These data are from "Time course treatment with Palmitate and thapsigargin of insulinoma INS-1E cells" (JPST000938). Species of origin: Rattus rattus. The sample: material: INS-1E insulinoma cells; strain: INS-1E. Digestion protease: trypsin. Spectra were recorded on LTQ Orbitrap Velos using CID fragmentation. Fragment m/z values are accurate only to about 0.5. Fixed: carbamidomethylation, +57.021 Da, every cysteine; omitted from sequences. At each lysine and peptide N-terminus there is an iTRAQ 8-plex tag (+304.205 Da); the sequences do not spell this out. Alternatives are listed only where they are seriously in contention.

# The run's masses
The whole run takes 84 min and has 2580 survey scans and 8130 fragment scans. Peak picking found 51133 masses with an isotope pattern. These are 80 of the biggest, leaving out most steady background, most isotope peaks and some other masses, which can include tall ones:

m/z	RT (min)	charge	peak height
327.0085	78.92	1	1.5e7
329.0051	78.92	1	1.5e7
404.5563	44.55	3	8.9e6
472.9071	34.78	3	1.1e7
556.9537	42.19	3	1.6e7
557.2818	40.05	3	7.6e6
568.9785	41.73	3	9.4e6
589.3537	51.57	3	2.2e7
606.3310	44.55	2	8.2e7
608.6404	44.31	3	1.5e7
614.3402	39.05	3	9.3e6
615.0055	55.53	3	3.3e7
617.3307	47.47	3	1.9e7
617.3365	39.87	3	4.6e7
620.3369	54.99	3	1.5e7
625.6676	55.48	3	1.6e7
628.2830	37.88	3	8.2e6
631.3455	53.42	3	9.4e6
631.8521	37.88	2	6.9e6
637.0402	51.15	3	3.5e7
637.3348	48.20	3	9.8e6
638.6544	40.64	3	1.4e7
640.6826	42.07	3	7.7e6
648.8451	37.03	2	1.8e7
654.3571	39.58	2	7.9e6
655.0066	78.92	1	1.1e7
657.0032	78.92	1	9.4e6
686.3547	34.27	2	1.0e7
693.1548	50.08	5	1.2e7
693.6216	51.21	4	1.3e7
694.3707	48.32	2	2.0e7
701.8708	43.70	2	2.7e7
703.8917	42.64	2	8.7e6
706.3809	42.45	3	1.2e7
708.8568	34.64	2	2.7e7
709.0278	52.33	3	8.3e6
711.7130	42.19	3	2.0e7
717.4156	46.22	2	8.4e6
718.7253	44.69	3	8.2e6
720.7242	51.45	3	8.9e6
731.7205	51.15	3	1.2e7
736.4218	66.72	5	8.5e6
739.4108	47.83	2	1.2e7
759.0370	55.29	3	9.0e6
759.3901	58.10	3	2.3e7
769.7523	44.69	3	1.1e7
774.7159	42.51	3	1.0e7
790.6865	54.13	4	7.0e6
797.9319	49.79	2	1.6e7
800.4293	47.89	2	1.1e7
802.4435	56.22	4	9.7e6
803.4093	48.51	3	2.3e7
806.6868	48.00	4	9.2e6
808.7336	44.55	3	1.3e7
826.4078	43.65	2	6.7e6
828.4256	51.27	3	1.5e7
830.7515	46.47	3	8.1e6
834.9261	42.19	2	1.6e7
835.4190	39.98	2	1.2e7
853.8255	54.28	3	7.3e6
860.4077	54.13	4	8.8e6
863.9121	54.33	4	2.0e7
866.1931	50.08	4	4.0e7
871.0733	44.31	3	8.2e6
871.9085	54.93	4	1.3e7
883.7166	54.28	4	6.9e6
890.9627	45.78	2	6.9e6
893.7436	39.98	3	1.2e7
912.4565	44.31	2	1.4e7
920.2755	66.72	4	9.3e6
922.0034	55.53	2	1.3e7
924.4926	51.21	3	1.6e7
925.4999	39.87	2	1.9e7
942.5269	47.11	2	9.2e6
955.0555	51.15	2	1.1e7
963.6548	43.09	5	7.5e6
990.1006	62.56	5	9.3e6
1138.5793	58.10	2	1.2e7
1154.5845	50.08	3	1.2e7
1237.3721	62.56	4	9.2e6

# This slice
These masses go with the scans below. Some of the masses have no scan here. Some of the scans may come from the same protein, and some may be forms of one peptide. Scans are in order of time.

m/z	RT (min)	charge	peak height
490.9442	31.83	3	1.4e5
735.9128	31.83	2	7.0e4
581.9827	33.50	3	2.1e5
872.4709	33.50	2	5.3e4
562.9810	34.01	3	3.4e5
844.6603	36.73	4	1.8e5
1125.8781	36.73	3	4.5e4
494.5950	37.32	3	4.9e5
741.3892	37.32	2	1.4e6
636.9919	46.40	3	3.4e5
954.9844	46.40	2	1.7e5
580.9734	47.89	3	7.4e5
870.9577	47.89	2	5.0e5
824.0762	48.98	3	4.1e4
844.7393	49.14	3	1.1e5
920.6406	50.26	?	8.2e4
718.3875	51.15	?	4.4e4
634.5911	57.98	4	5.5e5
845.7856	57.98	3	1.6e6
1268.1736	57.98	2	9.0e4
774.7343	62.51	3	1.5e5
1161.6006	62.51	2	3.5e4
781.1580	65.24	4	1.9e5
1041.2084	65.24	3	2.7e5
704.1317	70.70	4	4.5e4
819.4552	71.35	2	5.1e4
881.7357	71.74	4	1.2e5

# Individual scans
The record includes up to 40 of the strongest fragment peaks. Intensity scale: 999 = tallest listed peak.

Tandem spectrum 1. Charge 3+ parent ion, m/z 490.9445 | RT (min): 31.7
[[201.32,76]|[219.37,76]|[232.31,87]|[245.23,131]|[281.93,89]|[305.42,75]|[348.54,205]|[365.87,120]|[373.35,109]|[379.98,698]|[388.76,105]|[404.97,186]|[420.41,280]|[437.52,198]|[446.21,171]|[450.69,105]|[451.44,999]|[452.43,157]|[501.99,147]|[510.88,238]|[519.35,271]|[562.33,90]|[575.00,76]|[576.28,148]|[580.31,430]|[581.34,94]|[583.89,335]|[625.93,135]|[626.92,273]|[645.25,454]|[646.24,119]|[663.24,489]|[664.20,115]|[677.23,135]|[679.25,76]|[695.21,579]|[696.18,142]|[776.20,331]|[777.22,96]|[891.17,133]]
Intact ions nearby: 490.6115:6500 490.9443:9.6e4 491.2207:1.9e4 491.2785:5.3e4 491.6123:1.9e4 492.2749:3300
Best match: DVGSLDEK
ID confidence: confident
Source protein: S100 calcium binding protein A13 (S100a13, A0ABK0L907, Rattus norvegicus)
Explained peaks: 379.98 = b5-H2O^2, 388.76 = b5^2, 404.97 = y4^2, 446.21 = b6^2, 451.44 = y1, 452.43 = y1 iso1, 501.99 = b7-H2O^2, 510.88 = b7^2, 519.35 = b2, 562.33 = y2-H2O, 576.28 = b3, 580.31 = y2, 581.34 = y2 iso1, 663.24 = b4, 664.20 = b4 iso1, 695.21 = y3, 696.18 = y3 iso1, 776.20 = b5, 777.22 = b5 iso1

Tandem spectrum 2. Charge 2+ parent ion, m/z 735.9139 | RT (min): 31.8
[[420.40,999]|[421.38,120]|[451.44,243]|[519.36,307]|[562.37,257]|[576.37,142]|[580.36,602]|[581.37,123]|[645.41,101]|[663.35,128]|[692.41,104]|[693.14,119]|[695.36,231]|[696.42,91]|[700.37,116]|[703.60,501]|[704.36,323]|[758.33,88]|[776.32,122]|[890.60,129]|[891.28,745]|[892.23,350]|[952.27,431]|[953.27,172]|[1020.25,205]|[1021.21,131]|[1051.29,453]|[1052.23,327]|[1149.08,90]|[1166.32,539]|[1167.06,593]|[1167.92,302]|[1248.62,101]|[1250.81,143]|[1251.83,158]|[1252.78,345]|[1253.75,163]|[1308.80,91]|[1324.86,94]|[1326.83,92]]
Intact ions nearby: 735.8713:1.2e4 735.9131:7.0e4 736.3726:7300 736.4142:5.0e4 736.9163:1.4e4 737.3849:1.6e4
Same neutral mass as scan 1, at another charge and at about the same time. The peaks in common include scan 1's b2, b3, b4, b5, y1, y2 and y3.
Best match: DVGSLDEK
ID confidence: confident
Source protein: S100 calcium binding protein A13 (S100a13, A0ABK0L907, Rattus norvegicus)
Explained peaks: 420.40 = b1, 421.38 = b1 iso1, 451.44 = y1, 519.36 = b2, 562.37 = y2-H2O, 576.37 = b3, 580.36 = y2, 581.37 = y2 iso1, 645.41 = b4-H2O, 663.35 = b4, 695.36 = y3, 696.42 = y3 iso1, 758.33 = b5-H2O, 776.32 = b5, 891.28 = b6, 892.23 = b6 iso1, 952.27 = y6, 953.27 = y6 iso1, 1051.29 = y7, 1052.23 = y7 iso1

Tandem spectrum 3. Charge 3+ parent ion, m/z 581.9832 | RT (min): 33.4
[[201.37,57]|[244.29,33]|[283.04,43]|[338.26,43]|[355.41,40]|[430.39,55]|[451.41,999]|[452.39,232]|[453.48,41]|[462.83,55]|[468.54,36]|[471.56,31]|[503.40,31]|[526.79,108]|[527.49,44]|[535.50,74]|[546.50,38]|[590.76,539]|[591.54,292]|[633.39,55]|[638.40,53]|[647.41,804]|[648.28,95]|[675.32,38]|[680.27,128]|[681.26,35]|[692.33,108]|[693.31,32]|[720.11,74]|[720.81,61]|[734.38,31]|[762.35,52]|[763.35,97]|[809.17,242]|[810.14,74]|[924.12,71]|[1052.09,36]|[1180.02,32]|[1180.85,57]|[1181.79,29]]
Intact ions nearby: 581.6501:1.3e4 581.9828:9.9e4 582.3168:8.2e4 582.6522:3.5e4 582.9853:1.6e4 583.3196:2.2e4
Best match: M(+15.99)DLEDQQIK
ID confidence: confident
Source protein: Transcription elongation factor SPT5 (Supt5h, A0A8I5ZR84, Rattus norvegicus)
Explained peaks: 451.41 = y1, 452.39 = y1 iso1, 462.83 = b5^2, 468.54 = y5^2, 526.79 = b6^2, 590.76 = b7^2, 647.41 = b8^2, 675.32 = y3-NH3, 680.27 = b3, 681.26 = b3 iso1, 692.33 = y3, 693.31 = y3 iso1, 809.17 = b4, 810.14 = b4 iso1

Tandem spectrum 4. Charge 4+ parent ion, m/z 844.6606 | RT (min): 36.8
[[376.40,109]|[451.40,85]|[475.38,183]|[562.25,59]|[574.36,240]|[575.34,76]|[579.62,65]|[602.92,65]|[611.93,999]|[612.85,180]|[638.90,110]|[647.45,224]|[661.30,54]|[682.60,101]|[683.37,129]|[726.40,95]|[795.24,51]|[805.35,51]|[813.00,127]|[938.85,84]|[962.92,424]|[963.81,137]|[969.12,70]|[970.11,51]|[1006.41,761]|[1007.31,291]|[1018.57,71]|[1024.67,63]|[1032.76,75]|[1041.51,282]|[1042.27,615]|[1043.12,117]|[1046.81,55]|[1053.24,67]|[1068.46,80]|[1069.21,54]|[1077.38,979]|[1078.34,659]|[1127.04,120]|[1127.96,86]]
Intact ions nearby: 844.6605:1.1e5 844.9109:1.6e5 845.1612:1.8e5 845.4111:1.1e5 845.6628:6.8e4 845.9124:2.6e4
Best match: AVVSGSM(+15.99)GNVAASPEQEAADSQECTQK
ID confidence: confident
Source protein: Golgin subfamily A member 4 (Golga4, Q5U4E6, Rattus norvegicus)
Explained peaks: 376.40 = b1, 451.40 = y1, 475.38 = b2, 574.36 = b3, 575.34 = b3 iso1, 579.62 = y2, 611.93 = b10^2, 647.45 = b11^2, 661.30 = b4, 726.40 = b13^2, 805.35 = b6, 962.92 = y14^2, 1006.41 = y15^2, 1042.27 = y16^2, 1077.38 = y17^2, 1127.04 = y18^2

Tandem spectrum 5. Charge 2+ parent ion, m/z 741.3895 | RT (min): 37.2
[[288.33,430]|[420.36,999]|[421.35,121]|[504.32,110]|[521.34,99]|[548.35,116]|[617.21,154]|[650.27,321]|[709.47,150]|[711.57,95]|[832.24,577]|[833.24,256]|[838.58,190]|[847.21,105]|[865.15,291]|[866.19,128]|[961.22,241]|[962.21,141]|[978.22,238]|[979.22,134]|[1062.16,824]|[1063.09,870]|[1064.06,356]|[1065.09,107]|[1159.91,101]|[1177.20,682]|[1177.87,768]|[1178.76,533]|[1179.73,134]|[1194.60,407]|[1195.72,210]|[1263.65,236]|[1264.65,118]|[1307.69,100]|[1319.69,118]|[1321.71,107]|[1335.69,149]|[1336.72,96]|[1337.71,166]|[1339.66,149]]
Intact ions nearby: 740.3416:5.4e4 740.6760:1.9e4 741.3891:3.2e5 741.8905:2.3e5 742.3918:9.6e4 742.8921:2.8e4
Best match: DTESQLSELR
ID confidence: confident
Source protein: Golgin subfamily A member 4 (Golga4, Q5U4E6, Rattus norvegicus)
Explained peaks: 288.33 = y2, 420.36 = b1, 421.35 = b1 iso1, 504.32 = y4, 521.34 = b2, 617.21 = y5, 650.27 = b3, 832.24 = y7, 833.24 = y7 iso1, 847.21 = b5-H2O, 865.15 = b5, 866.19 = b5 iso1, 961.22 = y8 or b6-NH3, 978.22 = b6, 979.22 = b6 iso1, 1062.16 = y9, 1194.60 = b8, 1195.72 = b8 iso1, 1307.69 = b9

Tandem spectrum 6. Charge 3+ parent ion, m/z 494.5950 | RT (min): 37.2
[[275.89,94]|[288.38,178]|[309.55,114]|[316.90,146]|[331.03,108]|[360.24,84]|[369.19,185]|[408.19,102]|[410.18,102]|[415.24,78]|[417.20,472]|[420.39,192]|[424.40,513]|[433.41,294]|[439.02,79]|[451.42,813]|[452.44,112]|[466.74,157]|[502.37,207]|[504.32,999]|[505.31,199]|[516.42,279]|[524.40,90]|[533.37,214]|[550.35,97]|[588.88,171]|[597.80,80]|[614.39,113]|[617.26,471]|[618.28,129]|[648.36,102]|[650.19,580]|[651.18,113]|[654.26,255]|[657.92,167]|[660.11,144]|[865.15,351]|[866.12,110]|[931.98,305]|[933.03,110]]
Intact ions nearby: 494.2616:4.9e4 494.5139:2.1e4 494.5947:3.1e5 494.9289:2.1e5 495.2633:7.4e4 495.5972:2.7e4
Same neutral mass as scan 5, at another charge and at about the same time. Shared peaks include scan 5's b1, b3, b5, y2, y4 and y5.
Best match: DTESQLSELR
ID confidence: confident
Source protein: Golgin subfamily A member 4 (Golga4, Q5U4E6, Rattus norvegicus)
Explained peaks: 288.38 = y2, 309.55 = y5^2, 417.20 = y3, 420.39 = b1, 424.40 = b5-H2O^2, 433.41 = b5^2, 504.32 = y4, 505.31 = y4 iso1, 524.40 = b7-H2O^2, 533.37 = b7^2, 588.88 = b8-H2O^2, 597.80 = b8^2, 617.26 = y5, 618.28 = y5 iso1, 650.19 = b3, 651.18 = b3 iso1, 654.26 = b9^2, 865.15 = b5, 866.12 = b5 iso1

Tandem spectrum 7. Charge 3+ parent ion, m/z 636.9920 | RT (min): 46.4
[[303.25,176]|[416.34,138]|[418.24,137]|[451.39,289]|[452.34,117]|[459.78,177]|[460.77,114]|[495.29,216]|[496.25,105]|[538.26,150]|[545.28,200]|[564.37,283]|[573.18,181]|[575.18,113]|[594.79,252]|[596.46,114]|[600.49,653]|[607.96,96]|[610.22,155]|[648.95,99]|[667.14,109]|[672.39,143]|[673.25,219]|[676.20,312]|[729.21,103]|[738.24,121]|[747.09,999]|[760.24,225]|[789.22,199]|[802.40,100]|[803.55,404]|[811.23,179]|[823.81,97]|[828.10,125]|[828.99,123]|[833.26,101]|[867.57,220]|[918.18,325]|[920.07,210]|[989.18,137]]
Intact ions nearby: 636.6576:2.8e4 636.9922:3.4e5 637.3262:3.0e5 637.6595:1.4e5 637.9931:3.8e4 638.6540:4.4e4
Best match: ELELEACSQELQR
ID confidence: confident
Source protein: Leucine zipper putative tumor suppressor 2 (Lzts2, Q3LUD4, Rattus norvegicus)
Explained peaks: 495.29 = b6^2, 545.28 = y4, 575.18 = b7^2, 673.25 = y5, 676.20 = b3, 738.24 = y12^2 or b10-H2O^2, 747.09 = b10^2, 760.24 = y6, 789.22 = b4, 803.55 = b11^2, 918.18 = b5

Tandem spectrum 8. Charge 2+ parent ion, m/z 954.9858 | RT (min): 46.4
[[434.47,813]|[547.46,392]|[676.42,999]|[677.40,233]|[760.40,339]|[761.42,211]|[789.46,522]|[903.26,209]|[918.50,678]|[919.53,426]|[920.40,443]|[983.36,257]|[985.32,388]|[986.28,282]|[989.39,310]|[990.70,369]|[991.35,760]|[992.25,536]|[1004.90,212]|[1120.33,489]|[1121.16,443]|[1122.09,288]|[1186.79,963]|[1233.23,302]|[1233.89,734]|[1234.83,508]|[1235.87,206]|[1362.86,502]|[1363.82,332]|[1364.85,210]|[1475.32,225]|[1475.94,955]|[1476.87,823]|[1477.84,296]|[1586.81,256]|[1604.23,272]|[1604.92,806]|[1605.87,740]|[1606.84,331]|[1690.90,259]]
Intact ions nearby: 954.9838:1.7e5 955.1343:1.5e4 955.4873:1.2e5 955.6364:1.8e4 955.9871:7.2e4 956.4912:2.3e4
The same neutral mass as scan 7, in a different charge state and at about the same time. The peaks in common include scan 7's b3, b4, b5 and y6.
Best match: ELELEACSQELQR
ID confidence: confident
Source protein: Leucine zipper putative tumor suppressor 2 (Lzts2, Q3LUD4, Rattus norvegicus)
Explained peaks: 434.47 = b1, 547.46 = b2, 676.42 = b3, 677.40 = b3 iso1, 760.40 = y6, 789.46 = b4, 918.50 = b5, 919.53 = b5 iso1, 920.40 = y7, 989.39 = b6, 991.35 = y8, 992.25 = y8 iso1, 1120.33 = y9, 1233.89 = y10, 1234.83 = y10 iso1, 1362.86 = y11, 1363.82 = y11 iso1, 1475.94 = y12, 1476.87 = y12 iso1

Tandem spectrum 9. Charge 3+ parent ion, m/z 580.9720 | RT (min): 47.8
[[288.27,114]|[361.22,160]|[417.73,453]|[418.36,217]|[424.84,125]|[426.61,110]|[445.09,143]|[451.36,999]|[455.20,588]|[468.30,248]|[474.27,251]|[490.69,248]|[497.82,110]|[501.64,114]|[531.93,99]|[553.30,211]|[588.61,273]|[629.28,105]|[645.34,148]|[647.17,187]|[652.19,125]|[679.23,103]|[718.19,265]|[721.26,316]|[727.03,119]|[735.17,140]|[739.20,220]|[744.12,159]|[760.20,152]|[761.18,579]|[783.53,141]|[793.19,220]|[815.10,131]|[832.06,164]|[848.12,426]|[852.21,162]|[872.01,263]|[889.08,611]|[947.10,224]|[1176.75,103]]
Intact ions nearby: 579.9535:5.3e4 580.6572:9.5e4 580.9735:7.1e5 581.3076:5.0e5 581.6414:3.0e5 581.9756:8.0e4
Best match: LYASLGANDEDIR
ID confidence: confident
Source protein: Armadillo repeat-containing protein 8 (Armc8, F1M943, Rattus norvegicus)
Explained peaks: 445.09 = y8^2, 455.20 = b6^2, 490.69 = b7^2, 501.64 = y9^2, 531.93 = y4, 553.30 = a2, 647.17 = y5, 652.19 = b3, 718.19 = b11-H2O^2, 721.26 = b4-H2O, 727.03 = b11^2, 739.20 = b4, 744.12 = y6-NH3, 761.18 = y6, 815.10 = y7-NH3, 832.06 = y7, 852.21 = b5, 889.08 = y8

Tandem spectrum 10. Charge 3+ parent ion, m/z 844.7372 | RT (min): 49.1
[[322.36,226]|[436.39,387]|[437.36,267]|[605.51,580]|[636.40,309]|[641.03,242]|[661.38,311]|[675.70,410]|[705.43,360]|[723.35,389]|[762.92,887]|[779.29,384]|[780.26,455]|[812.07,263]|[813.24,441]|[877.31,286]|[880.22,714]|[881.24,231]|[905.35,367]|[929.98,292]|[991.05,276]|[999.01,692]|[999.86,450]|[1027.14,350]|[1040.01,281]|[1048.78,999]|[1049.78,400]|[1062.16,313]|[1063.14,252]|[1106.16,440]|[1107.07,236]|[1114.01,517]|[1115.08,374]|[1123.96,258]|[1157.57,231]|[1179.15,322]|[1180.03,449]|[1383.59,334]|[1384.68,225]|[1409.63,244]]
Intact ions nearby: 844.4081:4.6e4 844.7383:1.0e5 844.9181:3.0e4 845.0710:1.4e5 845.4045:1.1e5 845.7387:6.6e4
Best match: AM(+15.99)LSGPGQFAENETNEVN(+0.98)FR
ID confidence: probable
Other candidates: AM(+15.99)LSGPGQFAENETN(+0.98)EVNFR (unlikely)
Source protein: Elongin-C (Eloc, P83941, Rattus norvegicus)
Explained peaks for the first candidate: 322.36 = y2, 636.40 = b3, 641.03 = b10^2, 705.43 = b11^2, 723.35 = b4, 779.29 = y6, 780.26 = b5, 877.31 = b6 or b14^2, 880.22 = y7, 881.24 = y7 iso1, 905.35 = y16^2, 999.01 = b16^2, 1048.78 = b17^2, 1106.16 = b18^2, 1180.03 = b19^2, 1409.63 = b11

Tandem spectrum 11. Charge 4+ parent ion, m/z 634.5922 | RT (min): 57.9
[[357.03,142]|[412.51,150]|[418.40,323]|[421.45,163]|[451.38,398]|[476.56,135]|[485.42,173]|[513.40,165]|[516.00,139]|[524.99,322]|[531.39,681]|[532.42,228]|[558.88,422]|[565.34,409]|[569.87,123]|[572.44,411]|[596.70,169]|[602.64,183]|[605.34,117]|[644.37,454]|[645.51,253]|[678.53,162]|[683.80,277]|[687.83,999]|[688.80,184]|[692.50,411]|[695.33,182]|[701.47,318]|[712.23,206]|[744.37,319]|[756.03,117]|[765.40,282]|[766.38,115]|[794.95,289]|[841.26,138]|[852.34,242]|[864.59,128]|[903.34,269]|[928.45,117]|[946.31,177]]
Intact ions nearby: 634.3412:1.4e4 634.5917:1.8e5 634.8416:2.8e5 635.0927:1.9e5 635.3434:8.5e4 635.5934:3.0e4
Best match: LILSTDTLEEFQEM(+15.99)NK
ID confidence: confident
Source protein: Ubiquinol-cytochrome-c reductase complex assembly factor 2 (Uqcc2, B5DFN3, Rattus norvegicus)
Explained peaks: 418.40 = b1, 421.45 = y4^2, 451.38 = y1, 485.42 = y5^2, 513.40 = b2-H2O, 531.39 = b2, 532.42 = b2 iso1, 558.88 = y6^2, 565.34 = y2, 572.44 = b8-H2O^2, 644.37 = b3, 645.51 = b3 iso1, 687.83 = y8^2, 695.33 = y3-NH3, 701.47 = b10-H2O^2, 712.23 = y3, 744.37 = y9^2, 794.95 = y10^2, 841.26 = y4, 852.34 = y11^2, 903.34 = y12^2 or b13-H2O^2, 946.31 = y13^2

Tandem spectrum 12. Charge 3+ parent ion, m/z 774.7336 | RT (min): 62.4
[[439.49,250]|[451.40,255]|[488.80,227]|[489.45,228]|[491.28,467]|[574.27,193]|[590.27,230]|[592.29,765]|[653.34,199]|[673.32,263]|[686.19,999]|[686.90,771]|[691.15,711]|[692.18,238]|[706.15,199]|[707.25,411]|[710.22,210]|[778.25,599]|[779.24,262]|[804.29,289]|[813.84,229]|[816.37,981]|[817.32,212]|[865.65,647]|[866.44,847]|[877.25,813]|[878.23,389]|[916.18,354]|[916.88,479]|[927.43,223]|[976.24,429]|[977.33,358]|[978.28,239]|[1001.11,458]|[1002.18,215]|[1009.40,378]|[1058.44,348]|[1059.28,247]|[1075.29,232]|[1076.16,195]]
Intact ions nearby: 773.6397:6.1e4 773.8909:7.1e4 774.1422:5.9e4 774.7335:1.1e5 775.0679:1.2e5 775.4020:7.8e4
Best match: EYLYQLQEFLVTDNSR
ID confidence: probable
Source protein: Serine/threonine-protein phosphatase 4 regulatory subunit 1 (Ppp4r1, Q8VI02, Rattus norvegicus)
Explained peaks: 491.28 = y4, 592.29 = y5, 686.19 = b8^2, 691.15 = y6, 692.18 = y6 iso1, 710.22 = b3, 804.29 = y7, 816.37 = b10^2, 866.44 = b11^2, 916.88 = b12^2

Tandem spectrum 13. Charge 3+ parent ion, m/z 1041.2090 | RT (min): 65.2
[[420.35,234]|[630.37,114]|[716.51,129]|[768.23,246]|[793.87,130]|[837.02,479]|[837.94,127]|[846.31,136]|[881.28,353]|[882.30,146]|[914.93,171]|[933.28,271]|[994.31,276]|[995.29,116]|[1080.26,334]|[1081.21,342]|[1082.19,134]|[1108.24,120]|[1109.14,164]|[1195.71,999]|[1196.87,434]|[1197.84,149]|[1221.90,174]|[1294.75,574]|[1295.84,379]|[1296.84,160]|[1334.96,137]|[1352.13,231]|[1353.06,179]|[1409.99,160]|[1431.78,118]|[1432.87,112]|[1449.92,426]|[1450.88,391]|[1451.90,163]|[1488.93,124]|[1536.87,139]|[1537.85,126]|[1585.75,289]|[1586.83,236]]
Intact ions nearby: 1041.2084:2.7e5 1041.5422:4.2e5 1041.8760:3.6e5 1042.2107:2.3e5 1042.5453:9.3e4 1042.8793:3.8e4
Best match: DGSGFLINLIDSPGHVDFSSEVTAALR
ID confidence: confident
Source protein: Elongation factor 2 (Eef2, P05197, Rattus norvegicus)
Explained peaks: 420.35 = b1, 630.37 = y6, 716.51 = y13^2, 768.23 = b5, 793.87 = y15^2, 837.02 = y16^2, 846.31 = y8 or b14^2, 881.28 = b6, 882.30 = b6 iso1, 914.93 = b15^2, 933.28 = y9, 994.31 = b7, 995.29 = b7 iso1, 1080.26 = y10, 1195.71 = y11, 1196.87 = y11 iso1, 1294.75 = y12, 1295.84 = y12 iso1, 1334.96 = b10, 1352.13 = y26^2, 1431.78 = y13 or b11-H2O, 1449.92 = b11, 1450.88 = b11 iso1, 1488.93 = y14, 1536.87 = b12, 1537.85 = b12 iso1, 1585.75 = y15, 1586.83 = y15 iso1

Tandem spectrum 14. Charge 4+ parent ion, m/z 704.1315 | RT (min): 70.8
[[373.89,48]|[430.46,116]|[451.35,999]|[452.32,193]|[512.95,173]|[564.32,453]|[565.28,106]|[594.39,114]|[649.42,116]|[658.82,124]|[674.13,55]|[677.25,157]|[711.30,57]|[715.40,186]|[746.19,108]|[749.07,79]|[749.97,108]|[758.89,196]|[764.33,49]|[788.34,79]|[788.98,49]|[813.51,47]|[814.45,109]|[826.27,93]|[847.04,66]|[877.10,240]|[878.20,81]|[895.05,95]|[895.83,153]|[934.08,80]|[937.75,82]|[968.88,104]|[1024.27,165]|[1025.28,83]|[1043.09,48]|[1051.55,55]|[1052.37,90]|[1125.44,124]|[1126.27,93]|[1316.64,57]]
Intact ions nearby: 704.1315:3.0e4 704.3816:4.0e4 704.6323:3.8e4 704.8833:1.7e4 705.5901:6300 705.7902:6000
Best match: STAISLFYELSENDLN(+0.98)FIK
ID confidence: likely
Other candidates: STAISLFYELSEN(+0.98)DLNFIK (unlikely); STAISLFYELSENDLNFIK at M+1 (unlikely)
Source protein: Elongation factor 2 (Eef2, P05197, Rattus norvegicus)
Explained peaks for the first candidate: 451.35 = y1, 452.32 = y1 iso1, 512.95 = b7^2, 564.32 = y2, 565.28 = y2 iso1, 594.39 = b8^2, 649.42 = y8^2 or a4, 658.82 = b9^2, 677.25 = b4, 711.30 = y3, 715.40 = b10^2, 746.19 = b5-H2O, 758.89 = b11^2, 764.33 = b5, 826.27 = y4, 895.83 = y12^2, 937.75 = b14^2, 968.88 = y13^2, 1024.27 = b7, 1025.28 = b7 iso1, 1043.09 = b16-H2O^2, 1052.37 = b16^2, 1125.44 = y16^2 or b17^2, 1316.64 = b9

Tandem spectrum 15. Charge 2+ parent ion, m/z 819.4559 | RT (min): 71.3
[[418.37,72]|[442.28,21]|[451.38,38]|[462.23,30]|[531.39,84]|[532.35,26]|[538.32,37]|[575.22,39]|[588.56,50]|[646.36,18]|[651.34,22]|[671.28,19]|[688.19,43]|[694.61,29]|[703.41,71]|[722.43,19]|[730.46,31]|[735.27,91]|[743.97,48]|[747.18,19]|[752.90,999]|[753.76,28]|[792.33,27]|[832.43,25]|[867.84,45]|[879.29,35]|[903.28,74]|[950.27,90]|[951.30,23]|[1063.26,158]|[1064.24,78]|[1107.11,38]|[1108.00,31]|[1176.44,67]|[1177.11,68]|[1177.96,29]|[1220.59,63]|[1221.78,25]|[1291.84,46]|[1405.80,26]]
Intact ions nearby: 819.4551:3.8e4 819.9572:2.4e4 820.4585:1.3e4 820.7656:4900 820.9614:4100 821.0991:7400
Best match: LLGFGSALLDNVD
ID confidence: confident
Source protein: AP-2 complex subunit alpha (Ap2a1, A0A8I6A4J2, Rattus norvegicus)
Explained peaks: 418.37 = b1, 462.23 = y4, 531.39 = b2, 532.35 = b2 iso1, 575.22 = y5, 671.28 = y6-NH3, 688.19 = y6, 735.27 = b4, 792.33 = b5, 879.29 = b6, 903.28 = y9, 950.27 = b7, 951.30 = b7 iso1, 1063.26 = b8, 1064.24 = b8 iso1, 1220.59 = y12, 1221.78 = y12 iso1, 1291.84 = b10, 1405.80 = b11

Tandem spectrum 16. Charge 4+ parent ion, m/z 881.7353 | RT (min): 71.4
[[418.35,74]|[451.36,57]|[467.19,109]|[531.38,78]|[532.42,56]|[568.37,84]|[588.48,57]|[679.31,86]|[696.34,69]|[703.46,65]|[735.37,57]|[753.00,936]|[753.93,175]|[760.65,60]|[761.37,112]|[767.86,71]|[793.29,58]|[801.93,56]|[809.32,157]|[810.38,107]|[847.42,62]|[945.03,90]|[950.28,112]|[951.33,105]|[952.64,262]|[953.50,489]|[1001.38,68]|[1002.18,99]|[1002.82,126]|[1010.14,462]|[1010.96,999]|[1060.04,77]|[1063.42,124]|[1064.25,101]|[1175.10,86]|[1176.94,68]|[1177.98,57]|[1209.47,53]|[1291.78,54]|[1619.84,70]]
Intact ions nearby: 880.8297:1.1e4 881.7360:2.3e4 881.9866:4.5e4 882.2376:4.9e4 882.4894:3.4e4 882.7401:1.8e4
Best match: none found

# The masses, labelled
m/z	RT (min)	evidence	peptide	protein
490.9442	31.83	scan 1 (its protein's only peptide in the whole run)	DVGSLDEK	S100a13 (rests on one peptide)
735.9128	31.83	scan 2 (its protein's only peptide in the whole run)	DVGSLDEK	S100a13 (rests on one peptide)
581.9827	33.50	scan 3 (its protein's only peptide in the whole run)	M(+15.99)DLEDQQIK	Supt5h (rests on one peptide)
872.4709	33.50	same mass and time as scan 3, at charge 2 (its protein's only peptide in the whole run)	M(+15.99)DLEDQQIK	Supt5h (rests on one peptide)
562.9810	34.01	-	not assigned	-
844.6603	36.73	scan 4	AVVSGSM(+15.99)GNVAASPEQEAADSQECTQK	Golga4
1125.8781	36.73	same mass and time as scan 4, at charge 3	AVVSGSM(+15.99)GNVAASPEQEAADSQECTQK	Golga4
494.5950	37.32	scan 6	DTESQLSELR	Golga4
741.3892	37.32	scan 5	DTESQLSELR	Golga4
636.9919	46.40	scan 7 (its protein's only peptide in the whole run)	ELELEACSQELQR	Lzts2 (rests on one peptide)
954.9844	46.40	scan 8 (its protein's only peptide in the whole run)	ELELEACSQELQR	Lzts2 (rests on one peptide)
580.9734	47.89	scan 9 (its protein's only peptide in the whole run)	LYASLGANDEDIR	Armc8 (rests on one peptide)
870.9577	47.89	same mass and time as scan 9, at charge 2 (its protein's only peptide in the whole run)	LYASLGANDEDIR	Armc8 (rests on one peptide)
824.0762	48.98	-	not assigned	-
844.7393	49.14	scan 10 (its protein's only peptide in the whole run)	AM(+15.99)LSGPGQFAENETNEVN(+0.98)FR (site uncertain)	Eloc (rests on one peptide)
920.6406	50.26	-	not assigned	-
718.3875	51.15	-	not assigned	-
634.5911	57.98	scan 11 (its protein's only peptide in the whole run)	LILSTDTLEEFQEM(+15.99)NK	Uqcc2 (rests on one peptide)
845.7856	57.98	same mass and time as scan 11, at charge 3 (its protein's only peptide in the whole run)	LILSTDTLEEFQEM(+15.99)NK	Uqcc2 (rests on one peptide)
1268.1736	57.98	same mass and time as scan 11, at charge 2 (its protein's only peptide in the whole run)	LILSTDTLEEFQEM(+15.99)NK	Uqcc2 (rests on one peptide)
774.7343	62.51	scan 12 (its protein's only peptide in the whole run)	EYLYQLQEFLVTDNSR	Ppp4r1 (rests on one peptide)
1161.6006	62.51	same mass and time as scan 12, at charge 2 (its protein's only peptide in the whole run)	EYLYQLQEFLVTDNSR	Ppp4r1 (rests on one peptide)
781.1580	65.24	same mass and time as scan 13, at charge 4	DGSGFLINLIDSPGHVDFSSEVTAALR	Eef2
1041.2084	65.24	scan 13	DGSGFLINLIDSPGHVDFSSEVTAALR	Eef2
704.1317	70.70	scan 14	STAISLFYELSENDLN(+0.98)FIK (modification uncertain)	Eef2
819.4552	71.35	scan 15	LLGFGSALLDNVD	Ap2a1
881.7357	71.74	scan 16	not assigned	-

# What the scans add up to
- Scans 4, 5 and 6: 2 peptides of Golgin subfamily A member 4 (Golga4, Q5U4E6, Rattus norvegicus). These scans cover residues 1702-1711 and 1740-1766 of its 2259 residues.
- Scans 13 and 14: 2 peptides of Elongation factor 2 (Eef2, P05197, Rattus norvegicus). These scans cover residues 72-90 and 94-120 of its 858 residues.